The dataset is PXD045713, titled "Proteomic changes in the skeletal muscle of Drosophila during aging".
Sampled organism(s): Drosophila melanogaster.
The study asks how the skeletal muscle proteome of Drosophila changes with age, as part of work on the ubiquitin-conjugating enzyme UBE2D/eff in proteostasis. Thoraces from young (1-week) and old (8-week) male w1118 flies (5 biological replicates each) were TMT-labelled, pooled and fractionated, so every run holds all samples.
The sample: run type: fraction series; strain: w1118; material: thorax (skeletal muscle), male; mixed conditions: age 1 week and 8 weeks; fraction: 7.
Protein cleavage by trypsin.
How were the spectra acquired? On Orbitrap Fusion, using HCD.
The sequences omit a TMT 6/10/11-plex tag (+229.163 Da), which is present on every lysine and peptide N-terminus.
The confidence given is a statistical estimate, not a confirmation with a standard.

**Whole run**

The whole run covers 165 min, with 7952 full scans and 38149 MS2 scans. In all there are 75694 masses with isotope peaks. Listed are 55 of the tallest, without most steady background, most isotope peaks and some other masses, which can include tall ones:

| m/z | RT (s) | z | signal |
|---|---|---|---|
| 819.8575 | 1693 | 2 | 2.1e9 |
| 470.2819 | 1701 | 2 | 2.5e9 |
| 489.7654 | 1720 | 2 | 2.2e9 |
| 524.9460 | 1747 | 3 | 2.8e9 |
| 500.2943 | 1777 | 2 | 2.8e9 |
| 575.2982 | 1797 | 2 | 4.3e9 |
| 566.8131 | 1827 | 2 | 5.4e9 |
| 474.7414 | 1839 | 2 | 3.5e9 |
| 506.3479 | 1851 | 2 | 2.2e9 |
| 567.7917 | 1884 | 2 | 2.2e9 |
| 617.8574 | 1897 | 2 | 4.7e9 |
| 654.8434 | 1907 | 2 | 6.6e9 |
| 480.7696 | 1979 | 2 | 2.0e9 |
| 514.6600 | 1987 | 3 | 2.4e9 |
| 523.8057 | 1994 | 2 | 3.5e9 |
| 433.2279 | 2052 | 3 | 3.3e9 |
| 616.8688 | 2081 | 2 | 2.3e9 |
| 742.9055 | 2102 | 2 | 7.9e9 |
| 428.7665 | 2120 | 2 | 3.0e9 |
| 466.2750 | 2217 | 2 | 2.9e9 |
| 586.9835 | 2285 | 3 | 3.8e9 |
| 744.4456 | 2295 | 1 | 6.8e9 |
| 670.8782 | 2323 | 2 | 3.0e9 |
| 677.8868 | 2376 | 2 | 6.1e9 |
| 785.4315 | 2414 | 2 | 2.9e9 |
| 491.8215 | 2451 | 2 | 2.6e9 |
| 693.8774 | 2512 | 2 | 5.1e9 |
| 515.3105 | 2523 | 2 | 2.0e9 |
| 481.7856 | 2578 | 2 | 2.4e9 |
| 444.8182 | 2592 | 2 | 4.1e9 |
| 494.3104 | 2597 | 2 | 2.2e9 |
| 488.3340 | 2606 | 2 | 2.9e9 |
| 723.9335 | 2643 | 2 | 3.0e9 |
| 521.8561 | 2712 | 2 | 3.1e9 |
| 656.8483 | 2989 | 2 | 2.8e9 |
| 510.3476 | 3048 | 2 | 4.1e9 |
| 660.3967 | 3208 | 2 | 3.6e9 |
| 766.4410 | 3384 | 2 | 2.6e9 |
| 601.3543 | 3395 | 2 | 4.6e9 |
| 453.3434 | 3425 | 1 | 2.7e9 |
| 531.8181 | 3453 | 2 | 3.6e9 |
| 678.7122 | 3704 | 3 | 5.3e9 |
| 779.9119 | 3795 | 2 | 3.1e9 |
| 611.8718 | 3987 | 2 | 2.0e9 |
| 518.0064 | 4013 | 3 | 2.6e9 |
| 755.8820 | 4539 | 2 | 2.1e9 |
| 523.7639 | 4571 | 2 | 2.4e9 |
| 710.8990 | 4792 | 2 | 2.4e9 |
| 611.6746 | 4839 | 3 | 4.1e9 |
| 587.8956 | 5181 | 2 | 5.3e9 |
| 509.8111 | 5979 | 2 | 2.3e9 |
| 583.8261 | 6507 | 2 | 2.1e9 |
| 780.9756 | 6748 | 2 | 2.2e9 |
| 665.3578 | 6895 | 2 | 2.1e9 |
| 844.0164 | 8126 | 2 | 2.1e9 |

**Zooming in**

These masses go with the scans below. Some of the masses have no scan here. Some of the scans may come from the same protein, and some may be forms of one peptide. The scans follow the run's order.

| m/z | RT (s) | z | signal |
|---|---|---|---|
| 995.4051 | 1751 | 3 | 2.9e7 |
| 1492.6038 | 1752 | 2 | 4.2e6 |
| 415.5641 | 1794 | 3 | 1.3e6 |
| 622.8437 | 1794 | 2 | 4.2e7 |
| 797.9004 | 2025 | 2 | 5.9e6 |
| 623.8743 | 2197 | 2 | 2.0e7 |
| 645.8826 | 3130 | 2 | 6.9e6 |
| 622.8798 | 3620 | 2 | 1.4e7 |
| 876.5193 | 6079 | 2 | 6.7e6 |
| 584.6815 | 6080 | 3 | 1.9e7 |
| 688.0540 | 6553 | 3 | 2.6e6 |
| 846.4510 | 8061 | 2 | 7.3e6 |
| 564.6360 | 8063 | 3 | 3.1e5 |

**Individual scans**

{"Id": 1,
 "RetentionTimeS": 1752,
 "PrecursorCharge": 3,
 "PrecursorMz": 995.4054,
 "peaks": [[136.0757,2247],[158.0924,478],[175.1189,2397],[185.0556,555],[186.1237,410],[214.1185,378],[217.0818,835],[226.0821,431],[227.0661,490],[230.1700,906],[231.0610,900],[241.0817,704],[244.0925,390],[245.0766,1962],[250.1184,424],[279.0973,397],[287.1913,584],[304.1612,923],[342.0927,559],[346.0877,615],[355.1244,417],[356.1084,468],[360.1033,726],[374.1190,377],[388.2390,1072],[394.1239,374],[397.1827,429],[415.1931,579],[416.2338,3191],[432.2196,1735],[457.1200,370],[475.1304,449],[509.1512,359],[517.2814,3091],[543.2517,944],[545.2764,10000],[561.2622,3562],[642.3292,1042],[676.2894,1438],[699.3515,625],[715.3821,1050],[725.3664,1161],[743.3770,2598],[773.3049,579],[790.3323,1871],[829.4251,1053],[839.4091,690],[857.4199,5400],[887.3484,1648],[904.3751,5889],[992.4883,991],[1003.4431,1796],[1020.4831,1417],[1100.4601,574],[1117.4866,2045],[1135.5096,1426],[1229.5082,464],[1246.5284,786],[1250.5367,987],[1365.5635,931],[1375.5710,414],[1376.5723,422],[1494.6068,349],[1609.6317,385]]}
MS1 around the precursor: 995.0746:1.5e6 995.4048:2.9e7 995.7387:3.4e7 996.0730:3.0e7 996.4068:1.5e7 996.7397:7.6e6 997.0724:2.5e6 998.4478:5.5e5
Match: GEEPTNYDDDEDEENVNNDEQER
Chance of being right: 99%
Also possible: none in contention
Protein: LD12946p (MSBP, Q9VXM4)
Peak assignments:
136.0757 → Y immonium
158.0924 → y1-NH3+
175.1189 → y1+
186.1237 → int NV-CO
214.1185 → int NV
217.0818 → int DE-CO
226.0821 → int EN-H2O
227.0661 → int DE-H2O
230.1700 → cleaved tag
231.0610 → int DD
244.0925 → int EN
245.0766 → int DE
279.0973 → int YD
287.1913 → b1+
304.1612 → y2+
342.0927 → int DDE-H2O
346.0877 → int DDD
356.1084 → int EDE-H2O
360.1033 → int DDE
374.1190 → int EDE
388.2390 → a2+
394.1239 → int YDD
415.1931 → y3-NH3+
416.2338 → b2+
432.2196 → y3+
475.1304 → int DDDE
509.1512 → int YDDD
517.2814 → a3+
543.2517 → y4-H2O+
545.2764 → b3+
561.2622 → y4+
642.3292 → b4+
676.2894 → y5+
715.3821 → a5+
725.3664 → b5-H2O+
743.3770 → b5+
773.3049 → y6-NH3+
790.3323 → y6+
829.4251 → a6+
839.4091 → b6-H2O+
857.4199 → b6+
887.3484 → y7-NH3+
904.3751 → y7+
992.4883 → a7+
1003.4431 → y8+
1020.4831 → b7+
1100.4601 → y9-NH3+
1117.4866 → y9+
1135.5096 → b8+
1229.5082 → y10-NH3+
1246.5284 → y10+
1250.5367 → b9+
1365.5635 → b10+
1375.5710 → y11+
1376.5723 → y11+ isotope
1494.6068 → b11+
1609.6317 → b12+

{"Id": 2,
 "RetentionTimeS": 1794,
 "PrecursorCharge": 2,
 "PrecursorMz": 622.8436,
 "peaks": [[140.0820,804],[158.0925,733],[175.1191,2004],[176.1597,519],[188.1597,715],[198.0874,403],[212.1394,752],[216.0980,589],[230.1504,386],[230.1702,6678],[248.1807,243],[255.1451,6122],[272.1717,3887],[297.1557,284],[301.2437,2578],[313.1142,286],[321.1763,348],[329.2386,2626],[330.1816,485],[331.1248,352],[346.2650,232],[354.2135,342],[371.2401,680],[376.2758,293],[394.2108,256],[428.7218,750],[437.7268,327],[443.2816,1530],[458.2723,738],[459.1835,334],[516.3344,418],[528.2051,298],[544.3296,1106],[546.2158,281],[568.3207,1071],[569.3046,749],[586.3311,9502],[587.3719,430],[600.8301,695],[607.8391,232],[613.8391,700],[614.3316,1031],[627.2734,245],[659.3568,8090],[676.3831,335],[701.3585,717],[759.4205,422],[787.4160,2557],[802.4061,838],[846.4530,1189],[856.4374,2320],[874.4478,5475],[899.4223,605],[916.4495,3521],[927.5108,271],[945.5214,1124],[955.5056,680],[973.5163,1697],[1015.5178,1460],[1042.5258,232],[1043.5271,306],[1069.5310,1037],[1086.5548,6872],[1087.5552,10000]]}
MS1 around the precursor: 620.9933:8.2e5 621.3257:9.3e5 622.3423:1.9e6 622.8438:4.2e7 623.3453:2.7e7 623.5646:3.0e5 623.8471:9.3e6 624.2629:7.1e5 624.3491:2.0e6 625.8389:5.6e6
Match: VNTDQSVPR
Chance of being right: 99%
Also possible: none in contention
Protein: Protein ref(2)P (ref(2)P, P14199)
Peak assignments:
158.0925 → y1-NH3+
175.1191 → y1+
198.0874 → int NT-H2O
216.0980 → int NT
230.1702 → cleaved tag
255.1451 → y2-NH3+
272.1717 → y2+
301.2437 → a1+
313.1142 → int NTD-H2O
329.2386 → b1+
331.1248 → int NTD
354.2135 → y3-NH3+
371.2401 → y3+
443.2816 → b2+
458.2723 → y4+
459.1835 → int NTDQ
516.3344 → a3+
544.3296 → b3+
568.3207 → y5-H2O+
569.3046 → y5-NH3+
586.3311 → y5+
613.8391 → prec-H2O++
614.3316 → prec-NH3++
659.3568 → b4+
701.3585 → y6+
759.4205 → a5+
787.4160 → b5+
802.4061 → y7+
846.4530 → a6+
856.4374 → b6-H2O+
874.4478 → b6+
899.4223 → y8-NH3+
916.4495 → y8+
945.5214 → a7+
955.5056 → b7-H2O+
973.5163 → b7+

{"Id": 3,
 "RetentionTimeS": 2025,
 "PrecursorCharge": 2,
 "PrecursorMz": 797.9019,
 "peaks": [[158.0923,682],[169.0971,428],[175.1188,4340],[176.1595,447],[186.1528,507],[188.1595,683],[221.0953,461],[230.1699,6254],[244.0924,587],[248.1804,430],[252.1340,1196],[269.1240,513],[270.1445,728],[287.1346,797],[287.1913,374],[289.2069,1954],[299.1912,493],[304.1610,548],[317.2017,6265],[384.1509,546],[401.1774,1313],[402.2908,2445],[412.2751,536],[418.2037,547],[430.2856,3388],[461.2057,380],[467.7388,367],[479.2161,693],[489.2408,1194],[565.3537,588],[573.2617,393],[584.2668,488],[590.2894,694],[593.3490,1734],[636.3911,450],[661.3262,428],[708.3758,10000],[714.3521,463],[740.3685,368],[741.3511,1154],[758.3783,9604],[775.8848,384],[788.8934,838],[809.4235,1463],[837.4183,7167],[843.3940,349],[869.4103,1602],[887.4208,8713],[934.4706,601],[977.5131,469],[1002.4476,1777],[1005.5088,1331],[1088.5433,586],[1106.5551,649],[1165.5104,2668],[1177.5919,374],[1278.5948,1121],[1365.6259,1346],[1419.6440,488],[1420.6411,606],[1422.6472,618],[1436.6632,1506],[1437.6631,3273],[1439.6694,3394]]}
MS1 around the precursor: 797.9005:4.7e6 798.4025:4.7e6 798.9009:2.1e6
Match: SIYDEPATANER
Chance of being right: 99%
Also possible: none in contention
Protein: Myofilin, isoform I (Mf, E1JIK9)
Peak assignments:
158.0923 → y1-NH3+
169.0971 → int PA
175.1188 → y1+
230.1699 → cleaved tag
244.0924 → int NE
252.1340 → int PAT-H2O
270.1445 → int PAT
287.1346 → y2-NH3+
289.2069 → a1+
304.1610 → y2+
317.2017 → b1+
401.1774 → y3-NH3+
402.2908 → a2+
412.2751 → b2-H2O+
418.2037 → y3+
430.2856 → b2+
489.2408 → y4+
565.3537 → a3+
573.2617 → y5-NH3+
584.2668 → int PATANE
590.2894 → y5+
593.3490 → b3+
661.3262 → y6+
708.3758 → b4+
740.3685 → y7-H2O+
741.3511 → y7-NH3+
758.3783 → y7+
788.8934 → prec-H2O++
809.4235 → a5+
837.4183 → b5+
869.4103 → y8-H2O+
887.4208 → y8+
934.4706 → b6+
977.5131 → a7+
1002.4476 → y9+
1005.5088 → b7+
1088.5433 → b8-H2O+
1106.5551 → b8+
1165.5104 → y10+
1177.5919 → b9+
1278.5948 → y11+

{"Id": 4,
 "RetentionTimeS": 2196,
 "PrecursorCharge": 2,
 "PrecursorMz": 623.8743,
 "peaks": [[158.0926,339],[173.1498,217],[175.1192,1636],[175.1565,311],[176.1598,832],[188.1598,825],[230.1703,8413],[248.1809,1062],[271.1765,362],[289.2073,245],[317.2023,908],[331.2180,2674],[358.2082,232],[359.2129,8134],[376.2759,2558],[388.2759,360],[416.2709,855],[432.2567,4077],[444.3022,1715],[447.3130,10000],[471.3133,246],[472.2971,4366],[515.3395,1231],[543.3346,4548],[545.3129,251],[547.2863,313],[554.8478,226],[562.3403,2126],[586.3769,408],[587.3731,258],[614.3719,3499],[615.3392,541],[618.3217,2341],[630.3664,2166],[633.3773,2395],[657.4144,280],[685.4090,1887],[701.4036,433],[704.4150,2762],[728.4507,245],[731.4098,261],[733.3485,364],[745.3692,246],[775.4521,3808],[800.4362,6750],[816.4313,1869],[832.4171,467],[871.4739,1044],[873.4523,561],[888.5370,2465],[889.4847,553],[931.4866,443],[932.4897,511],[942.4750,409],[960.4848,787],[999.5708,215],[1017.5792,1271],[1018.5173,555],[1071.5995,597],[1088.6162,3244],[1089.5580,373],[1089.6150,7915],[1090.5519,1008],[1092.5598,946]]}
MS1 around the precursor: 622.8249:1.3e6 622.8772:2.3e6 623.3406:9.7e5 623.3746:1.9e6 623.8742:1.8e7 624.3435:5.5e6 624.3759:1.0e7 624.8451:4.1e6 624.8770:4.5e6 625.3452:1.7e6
Match: EIAAADAK
Chance of being right: 99%
Also possible: none in contention
Protein: 2'-phosphotransferase (Tpt, Q86BH3)
Peak assignments:
230.1703 → cleaved tag
331.2180 → a1+
359.2129 → b1+
376.2759 → y1+
444.3022 → a2+
447.3130 → y2+
472.2971 → b2+
515.3395 → a3+
543.3346 → b3+
545.3129 → y3-NH3+
562.3403 → y3+
586.3769 → a4+
614.3719 → b4+
633.3773 → y4+
657.4144 → a5+
685.4090 → b5+
704.4150 → y5+
775.4521 → y6+
800.4362 → b6+
871.4739 → b7+
888.5370 → y7+

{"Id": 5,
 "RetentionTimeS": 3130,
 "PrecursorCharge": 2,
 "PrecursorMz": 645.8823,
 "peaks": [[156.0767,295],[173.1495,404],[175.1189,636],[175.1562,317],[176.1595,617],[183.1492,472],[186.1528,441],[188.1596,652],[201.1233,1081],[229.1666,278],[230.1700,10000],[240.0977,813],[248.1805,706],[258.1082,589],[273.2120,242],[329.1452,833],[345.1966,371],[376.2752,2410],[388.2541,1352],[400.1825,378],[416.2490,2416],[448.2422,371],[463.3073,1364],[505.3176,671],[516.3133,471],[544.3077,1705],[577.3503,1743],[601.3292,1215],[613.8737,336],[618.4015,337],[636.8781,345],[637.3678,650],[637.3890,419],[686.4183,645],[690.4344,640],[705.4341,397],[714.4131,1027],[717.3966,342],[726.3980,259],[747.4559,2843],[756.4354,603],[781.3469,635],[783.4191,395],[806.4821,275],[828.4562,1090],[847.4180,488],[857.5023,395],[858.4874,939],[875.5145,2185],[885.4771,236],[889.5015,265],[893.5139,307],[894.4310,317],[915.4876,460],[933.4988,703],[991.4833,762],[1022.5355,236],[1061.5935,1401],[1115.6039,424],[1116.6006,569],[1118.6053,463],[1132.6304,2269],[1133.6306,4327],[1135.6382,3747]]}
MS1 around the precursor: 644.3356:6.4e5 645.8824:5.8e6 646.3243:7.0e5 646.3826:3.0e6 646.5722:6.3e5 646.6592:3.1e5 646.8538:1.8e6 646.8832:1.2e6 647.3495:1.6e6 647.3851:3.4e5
Match: WQGLNSK
Chance of being right: 99%
Also possible: none in contention
Protein: Uncharacterized protein, isoform K (CG6448, M9PDE6)
Peak assignments:
230.1700 → cleaved tag
376.2752 → y1+
388.2541 → a1+
416.2490 → b1+
463.3073 → y2+
516.3133 → a2+
544.3077 → b2+
577.3503 → y3+
601.3292 → b3+
636.8781 → prec-H2O++
637.3678 → prec-NH3++
686.4183 → a4+
690.4344 → y4+
714.4131 → b4+
747.4559 → y5+
828.4562 → b5+
857.5023 → y6-H2O+
858.4874 → y6-NH3+
875.5145 → y6+
915.4876 → b6+
Looks chimeric with: AM[Oxidation]VQDGVPIEEAYNR, 3+, precursor 646.32. Ions: y1+ 175.1189, b2+ 448.2422, y6+ 781.3469, b6+ 847.4180, y7+ 894.4310, y8+ 991.4833

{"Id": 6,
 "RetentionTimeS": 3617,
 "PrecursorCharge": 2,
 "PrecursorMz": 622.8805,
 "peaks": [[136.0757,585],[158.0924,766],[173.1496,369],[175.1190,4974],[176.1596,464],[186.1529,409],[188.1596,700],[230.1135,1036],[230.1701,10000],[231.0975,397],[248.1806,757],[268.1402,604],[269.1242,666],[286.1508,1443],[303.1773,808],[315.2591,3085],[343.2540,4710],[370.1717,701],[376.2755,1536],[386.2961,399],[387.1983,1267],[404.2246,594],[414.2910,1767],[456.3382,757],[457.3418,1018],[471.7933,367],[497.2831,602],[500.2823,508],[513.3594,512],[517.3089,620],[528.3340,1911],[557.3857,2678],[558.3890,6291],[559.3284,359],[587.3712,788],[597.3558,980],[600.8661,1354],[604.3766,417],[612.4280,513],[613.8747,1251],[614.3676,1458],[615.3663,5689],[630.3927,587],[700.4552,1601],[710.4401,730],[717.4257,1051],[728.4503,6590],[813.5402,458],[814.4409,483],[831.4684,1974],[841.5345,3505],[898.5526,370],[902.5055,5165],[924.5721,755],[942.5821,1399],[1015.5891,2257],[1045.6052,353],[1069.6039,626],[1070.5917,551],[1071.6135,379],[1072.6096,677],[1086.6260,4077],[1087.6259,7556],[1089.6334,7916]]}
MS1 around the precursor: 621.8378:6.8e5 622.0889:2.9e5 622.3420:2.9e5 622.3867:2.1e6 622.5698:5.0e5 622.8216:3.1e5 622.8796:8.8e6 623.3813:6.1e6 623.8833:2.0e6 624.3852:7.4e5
Match: LANSLLTQR
Chance of being right: 99%
Also possible: none in contention
Protein: Uncharacterized protein, isoform K (CG6448, M9PDE6)
Peak assignments:
158.0924 → y1-NH3+
175.1190 → y1+
230.1135 → int TQ
230.1701 → cleaved tag
286.1508 → y2-NH3+
303.1773 → y2+
315.2591 → a1+
343.2540 → b1+
386.2961 → a2+
387.1983 → y3-NH3+
404.2246 → y3+
414.2910 → b2+
500.2823 → y4-NH3+
517.3089 → y4+
528.3340 → b3+
587.3712 → a4+
597.3558 → b4-H2O+
613.8747 → prec-H2O++
614.3676 → prec-NH3++
615.3663 → b4+
630.3927 → y5+
700.4552 → a5+
710.4401 → b5-H2O+
717.4257 → y6+
728.4503 → b5+
813.5402 → a6+
814.4409 → y7-NH3+
831.4684 → y7+
841.5345 → b6+
902.5055 → y8+
924.5721 → b7-H2O+
942.5821 → b7+

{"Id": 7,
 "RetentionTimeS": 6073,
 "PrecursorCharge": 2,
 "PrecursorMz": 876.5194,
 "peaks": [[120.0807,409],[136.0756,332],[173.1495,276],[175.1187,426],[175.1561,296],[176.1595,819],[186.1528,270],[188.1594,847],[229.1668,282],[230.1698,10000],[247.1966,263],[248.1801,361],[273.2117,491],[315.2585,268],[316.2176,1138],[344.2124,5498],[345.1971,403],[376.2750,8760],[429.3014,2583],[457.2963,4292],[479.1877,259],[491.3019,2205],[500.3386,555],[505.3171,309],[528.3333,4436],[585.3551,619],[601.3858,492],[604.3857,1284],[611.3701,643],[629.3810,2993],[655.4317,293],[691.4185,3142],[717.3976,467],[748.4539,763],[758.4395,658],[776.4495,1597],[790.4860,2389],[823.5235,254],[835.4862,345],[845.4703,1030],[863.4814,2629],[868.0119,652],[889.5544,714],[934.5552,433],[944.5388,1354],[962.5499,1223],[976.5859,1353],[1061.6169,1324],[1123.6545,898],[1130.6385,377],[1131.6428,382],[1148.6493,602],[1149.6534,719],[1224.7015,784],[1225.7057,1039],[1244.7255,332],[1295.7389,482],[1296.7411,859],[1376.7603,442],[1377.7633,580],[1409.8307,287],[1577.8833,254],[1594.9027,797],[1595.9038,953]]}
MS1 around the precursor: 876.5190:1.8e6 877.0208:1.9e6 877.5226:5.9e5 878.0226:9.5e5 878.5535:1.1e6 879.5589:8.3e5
Match: NLATFSVVSIDK
Chance of being right: 99%
Also possible: none in contention
Protein: LD12946p (MSBP, Q9VXM4)
Peak assignments:
120.0807 → F immonium
230.1698 → cleaved tag
316.2176 → a1+
344.2124 → b1+
376.2750 → y1+
429.3014 → a2+
457.2963 → b2+
491.3019 → y2+
500.3386 → a3+
528.3333 → b3+
601.3858 → a4+
604.3857 → y3+
611.3701 → b4-H2O+
629.3810 → b4+
691.4185 → y4+
748.4539 → a5+
758.4395 → b5-H2O+
776.4495 → b5+
790.4860 → y5+
835.4862 → a6+
845.4703 → b6-H2O+
863.4814 → b6+
868.0119 → prec-NH3++
889.5544 → y6+
934.5552 → a7+
944.5388 → b7-H2O+
962.5499 → b7+
976.5859 → y7+
1061.6169 → b8+
1123.6545 → y8+
1130.6385 → b9-H2O+
1131.6428 → b9-H2O+ isotope
1148.6493 → b9+
1149.6534 → b9+ isotope
1224.7015 → y9+
1225.7057 → y9+ isotope
1295.7389 → y10+
1376.7603 → b11+
1377.7633 → b11+ isotope

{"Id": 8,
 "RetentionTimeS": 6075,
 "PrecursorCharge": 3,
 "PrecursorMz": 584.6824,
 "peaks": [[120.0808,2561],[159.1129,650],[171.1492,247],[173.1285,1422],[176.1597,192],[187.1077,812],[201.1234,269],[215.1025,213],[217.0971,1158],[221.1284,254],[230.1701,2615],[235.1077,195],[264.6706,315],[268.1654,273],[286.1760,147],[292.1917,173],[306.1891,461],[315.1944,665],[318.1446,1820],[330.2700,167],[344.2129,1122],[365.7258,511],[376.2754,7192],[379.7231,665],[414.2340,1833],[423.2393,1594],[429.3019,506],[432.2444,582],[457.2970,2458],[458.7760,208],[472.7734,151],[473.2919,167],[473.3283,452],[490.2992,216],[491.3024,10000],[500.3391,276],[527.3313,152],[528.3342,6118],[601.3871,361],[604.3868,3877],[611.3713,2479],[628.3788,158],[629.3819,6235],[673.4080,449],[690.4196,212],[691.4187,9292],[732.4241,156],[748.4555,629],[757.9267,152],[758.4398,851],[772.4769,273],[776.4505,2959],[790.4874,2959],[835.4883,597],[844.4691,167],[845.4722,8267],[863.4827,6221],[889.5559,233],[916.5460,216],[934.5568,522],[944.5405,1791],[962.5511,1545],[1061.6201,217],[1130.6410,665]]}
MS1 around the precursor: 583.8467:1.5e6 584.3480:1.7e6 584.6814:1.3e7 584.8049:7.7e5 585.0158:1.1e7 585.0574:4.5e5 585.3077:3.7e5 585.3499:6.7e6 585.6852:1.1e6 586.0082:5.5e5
The same neutral mass as scan 7, at another charge and at about the same time. The peaks in common include scan 7's b7+, b8+, y1+, y2+, y3+, y4+, y5+ and y6+.
Match: NLATFSVVSIDK
Chance of being right: 99%
Also possible: none in contention
Protein: LD12946p (MSBP, Q9VXM4)
Peak assignments:
120.0808 → F immonium
159.1129 → int SV-CO
173.1285 → int SI-CO
187.1077 → int SV
201.1234 → int SI
217.0971 → int FS-H2O
230.1701 → cleaved tag
235.1077 → int FS
268.1654 → int LAT-H2O
286.1760 → int LAT
344.2129 → b1+
376.2754 → y1+
429.3019 → a2+
457.2970 → b2+
473.2919 → y2-H2O+
491.3024 → y2+
500.3391 → a3+
528.3342 → b3+
601.3871 → a4+
604.3868 → y3+
611.3713 → b4-H2O+
629.3819 → b4+
673.4080 → y4-H2O+
691.4187 → y4+
748.4555 → a5+
758.4398 → b5-H2O+
772.4769 → y5-H2O+
776.4505 → b5+
790.4874 → y5+
835.4883 → a6+
845.4722 → b6-H2O+
863.4827 → b6+
889.5559 → y6+
934.5568 → a7+
944.5405 → b7-H2O+
962.5511 → b7+
1061.6201 → b8+
1130.6410 → b9-H2O+

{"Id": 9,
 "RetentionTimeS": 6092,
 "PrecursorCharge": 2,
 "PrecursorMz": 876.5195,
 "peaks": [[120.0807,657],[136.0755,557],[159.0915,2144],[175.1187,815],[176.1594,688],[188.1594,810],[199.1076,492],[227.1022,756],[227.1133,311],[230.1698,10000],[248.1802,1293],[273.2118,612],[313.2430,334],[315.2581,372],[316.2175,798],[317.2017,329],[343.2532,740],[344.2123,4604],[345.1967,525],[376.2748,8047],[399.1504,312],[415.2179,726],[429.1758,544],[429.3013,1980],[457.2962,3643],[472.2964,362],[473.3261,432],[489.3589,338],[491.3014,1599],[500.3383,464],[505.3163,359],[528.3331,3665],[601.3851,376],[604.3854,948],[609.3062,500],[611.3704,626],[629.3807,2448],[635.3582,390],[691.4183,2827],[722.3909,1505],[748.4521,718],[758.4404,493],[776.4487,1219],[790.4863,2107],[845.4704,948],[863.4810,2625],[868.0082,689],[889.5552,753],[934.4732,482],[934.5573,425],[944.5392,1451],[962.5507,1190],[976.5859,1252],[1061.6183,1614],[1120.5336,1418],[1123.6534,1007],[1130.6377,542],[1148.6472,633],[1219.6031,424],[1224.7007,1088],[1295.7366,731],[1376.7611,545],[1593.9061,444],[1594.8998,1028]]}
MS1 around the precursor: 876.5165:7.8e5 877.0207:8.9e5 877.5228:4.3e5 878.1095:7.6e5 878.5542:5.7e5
Same precursor as scan 7 and at about the same time. The peaks in common include scan 7's y3+, y4+, y5+, y6+, y7+, y8+, y9+ and y10+.
Match: NLATFSVVSIDK
Chance of being right: 99%
Also possible: none in contention
Protein: LD12946p (MSBP, Q9VXM4)
Peak assignments:
120.0807 → F immonium
230.1698 → cleaved tag
316.2175 → a1+
344.2123 → b1+
376.2748 → y1+
415.2179 → int VSID
429.3013 → a2+
457.2962 → b2+
491.3014 → y2+
500.3383 → a3+
528.3331 → b3+
601.3851 → a4+
604.3854 → y3+
611.3704 → b4-H2O+
629.3807 → b4+
691.4183 → y4+
748.4521 → a5+
758.4404 → b5-H2O+
776.4487 → b5+
790.4863 → y5+
845.4704 → b6-H2O+
863.4810 → b6+
868.0082 → prec-NH3++
889.5552 → y6+
934.5573 → a7+
944.5392 → b7-H2O+
962.5507 → b7+
976.5859 → y7+
1061.6183 → b8+
1123.6534 → y8+
1130.6377 → b9-H2O+
1148.6472 → b9+
1224.7007 → y9+
1295.7366 → y10+
1376.7611 → b11+

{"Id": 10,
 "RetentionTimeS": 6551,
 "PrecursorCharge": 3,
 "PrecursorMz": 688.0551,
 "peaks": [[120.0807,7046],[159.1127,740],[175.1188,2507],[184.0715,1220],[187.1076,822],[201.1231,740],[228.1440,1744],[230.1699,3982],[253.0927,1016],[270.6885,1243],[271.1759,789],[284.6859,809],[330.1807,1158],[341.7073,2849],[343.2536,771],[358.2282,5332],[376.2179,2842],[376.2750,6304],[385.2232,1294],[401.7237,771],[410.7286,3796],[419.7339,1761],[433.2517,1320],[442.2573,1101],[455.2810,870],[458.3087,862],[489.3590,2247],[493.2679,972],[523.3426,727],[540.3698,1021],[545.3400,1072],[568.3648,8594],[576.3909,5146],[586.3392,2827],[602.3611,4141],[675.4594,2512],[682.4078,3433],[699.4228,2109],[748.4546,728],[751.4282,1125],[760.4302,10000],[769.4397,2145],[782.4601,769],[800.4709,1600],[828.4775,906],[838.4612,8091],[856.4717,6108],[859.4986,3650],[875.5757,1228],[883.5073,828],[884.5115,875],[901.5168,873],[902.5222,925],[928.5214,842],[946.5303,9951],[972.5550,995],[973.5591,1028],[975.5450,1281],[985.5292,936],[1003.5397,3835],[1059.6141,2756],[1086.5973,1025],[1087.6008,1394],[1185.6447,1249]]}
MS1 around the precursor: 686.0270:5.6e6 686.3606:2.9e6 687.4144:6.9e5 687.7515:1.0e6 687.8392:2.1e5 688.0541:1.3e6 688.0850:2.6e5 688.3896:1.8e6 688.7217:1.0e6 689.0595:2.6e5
Match: GAPINSSFISVASGSGLLR
Chance of being right: 99%
Also possible: none in contention
Protein: Uncharacterized protein, isoform K (CG6448, M9PDE6)
Peak assignments:
120.0807 → F immonium
159.1127 → int SV-CO
175.1188 → y1+
187.1076 → int SV
201.1231 → int IS
230.1699 → cleaved tag
271.1759 → y2-NH3+
358.2282 → b2+
455.2810 → b3+
458.3087 → y4+
540.3698 → a4+
545.3400 → y5+
568.3648 → b4+
602.3611 → y6+
682.4078 → b5+
751.4282 → b6-H2O+
760.4302 → y8+
769.4397 → b6+
828.4775 → a7+
838.4612 → b7-H2O+
856.4717 → b7+
859.4986 → y9+
928.5214 → y10-H2O+
946.5303 → y10+
975.5450 → a8+
985.5292 → b8-H2O+
1003.5397 → b8+
1059.6141 → y11+
1185.6447 → b10-H2O+
Looks chimeric with: INELTTANVSLVSIK, 3+, precursor 687.42. Ions: y1+ 376.2750, y2+ 489.3590, y3+ 576.3909, b3+ 586.3392, y4+ 675.4594, b4+ 699.4228, b5+ 800.4709, y6+ 875.5757, b6+ 901.5168, b7+ 972.5550, b8+ 1086.5973

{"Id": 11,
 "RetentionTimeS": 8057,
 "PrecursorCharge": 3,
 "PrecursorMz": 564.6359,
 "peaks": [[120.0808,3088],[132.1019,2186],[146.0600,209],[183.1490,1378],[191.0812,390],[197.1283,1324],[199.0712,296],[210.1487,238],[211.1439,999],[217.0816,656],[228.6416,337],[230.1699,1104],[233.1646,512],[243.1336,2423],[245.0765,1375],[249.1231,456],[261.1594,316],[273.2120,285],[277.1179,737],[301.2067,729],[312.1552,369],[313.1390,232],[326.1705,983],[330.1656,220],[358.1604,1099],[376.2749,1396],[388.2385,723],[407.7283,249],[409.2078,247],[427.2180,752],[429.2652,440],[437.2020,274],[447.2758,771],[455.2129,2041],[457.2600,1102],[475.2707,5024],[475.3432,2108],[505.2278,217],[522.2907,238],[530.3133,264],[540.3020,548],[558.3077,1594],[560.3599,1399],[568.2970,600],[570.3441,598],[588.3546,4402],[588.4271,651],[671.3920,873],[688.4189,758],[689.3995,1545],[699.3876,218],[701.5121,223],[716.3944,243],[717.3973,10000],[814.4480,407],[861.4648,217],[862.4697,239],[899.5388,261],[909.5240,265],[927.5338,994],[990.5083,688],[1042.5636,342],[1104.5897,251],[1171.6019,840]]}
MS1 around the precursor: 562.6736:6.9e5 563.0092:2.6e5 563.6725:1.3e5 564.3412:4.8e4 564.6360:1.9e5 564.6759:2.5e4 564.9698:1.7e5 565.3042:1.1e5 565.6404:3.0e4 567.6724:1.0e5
Match: ASSLEPLDELFEL
Chance of being right: 99%
Also possible: none in contention
Protein: Myofilin, isoform I (Mf, E1JIK9)
Peak assignments:
120.0808 → F immonium
132.1019 → y1+
183.1490 → int PL-CO
211.1439 → int PL
217.0816 → int DE-CO
230.1699 → cleaved tag
233.1646 → int LF-CO
243.1336 → y2-H2O+
245.0765 → int DE
249.1231 → int FE-CO
261.1594 → int LF
273.2120 → a1+
277.1179 → int FE
301.2067 → b1+
312.1552 → int SLE-H2O
326.1705 → int PLD
330.1656 → int SLE
358.1604 → int LDE
388.2385 → b2+
427.2180 → int SLEP
447.2758 → a3+
455.2129 → int EPLD
457.2600 → b3-H2O+
475.2707 → b3+
505.2278 → int DELF
560.3599 → a4+
568.2970 → int PLDEL
570.3441 → b4-H2O+
588.3546 → b4+
689.3995 → a5+
699.3876 → b5-H2O+
717.3973 → b5+
814.4480 → b6+
899.5388 → a7+
909.5240 → b7-H2O+
927.5338 → b7+
1042.5636 → b8+
1171.6019 → b9+

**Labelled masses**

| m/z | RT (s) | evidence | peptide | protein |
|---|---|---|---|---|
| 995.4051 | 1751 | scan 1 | GEEPTNYDDDEDEENVNNDEQER | MSBP |
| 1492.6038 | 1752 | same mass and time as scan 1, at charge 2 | GEEPTNYDDDEDEENVNNDEQER | MSBP |
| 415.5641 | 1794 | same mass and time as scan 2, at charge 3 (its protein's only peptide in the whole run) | VNTDQSVPR | ref(2)P (rests on one peptide) |
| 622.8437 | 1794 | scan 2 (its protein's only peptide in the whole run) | VNTDQSVPR | ref(2)P (rests on one peptide) |
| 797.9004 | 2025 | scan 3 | SIYDEPATANER | Myofilin, isoform I (E1JIK9) |
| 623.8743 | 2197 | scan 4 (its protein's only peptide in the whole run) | EIAAADAK | Tpt (rests on one peptide) |
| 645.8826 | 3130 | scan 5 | WQGLNSK | Uncharacterized protein, isoform K (M9PDE6) |
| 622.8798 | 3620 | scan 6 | LANSLLTQR | Uncharacterized protein, isoform K (M9PDE6) |
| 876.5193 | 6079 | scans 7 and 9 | NLATFSVVSIDK | MSBP |
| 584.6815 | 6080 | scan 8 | NLATFSVVSIDK | MSBP |
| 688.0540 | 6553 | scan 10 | GAPINSSFISVASGSGLLR | Uncharacterized protein, isoform K (M9PDE6) |
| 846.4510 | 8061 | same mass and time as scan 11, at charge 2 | ASSLEPLDELFEL | Myofilin, isoform I (E1JIK9) |
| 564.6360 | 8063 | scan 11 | ASSLEPLDELFEL | Myofilin, isoform I (E1JIK9) |

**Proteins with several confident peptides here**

- Scans 1, 7, 8 and 9: 2 peptides of LD12946p (MSBP, Q9VXM4). These scans cover residues 135-146 and 184-206 of its 248 residues.
- Scans 3 and 11: 2 peptides of Myofilin, isoform I (Mf, E1JIK9). These scans cover residues 58-69 and 218-230 of its 230 residues.
- Scans 5, 6 and 10: 3 peptides of Uncharacterized protein, isoform K (CG6448, M9PDE6). These scans cover residues 1444-1450, 1528-1546 and 1571-1579 of its 2190 residues.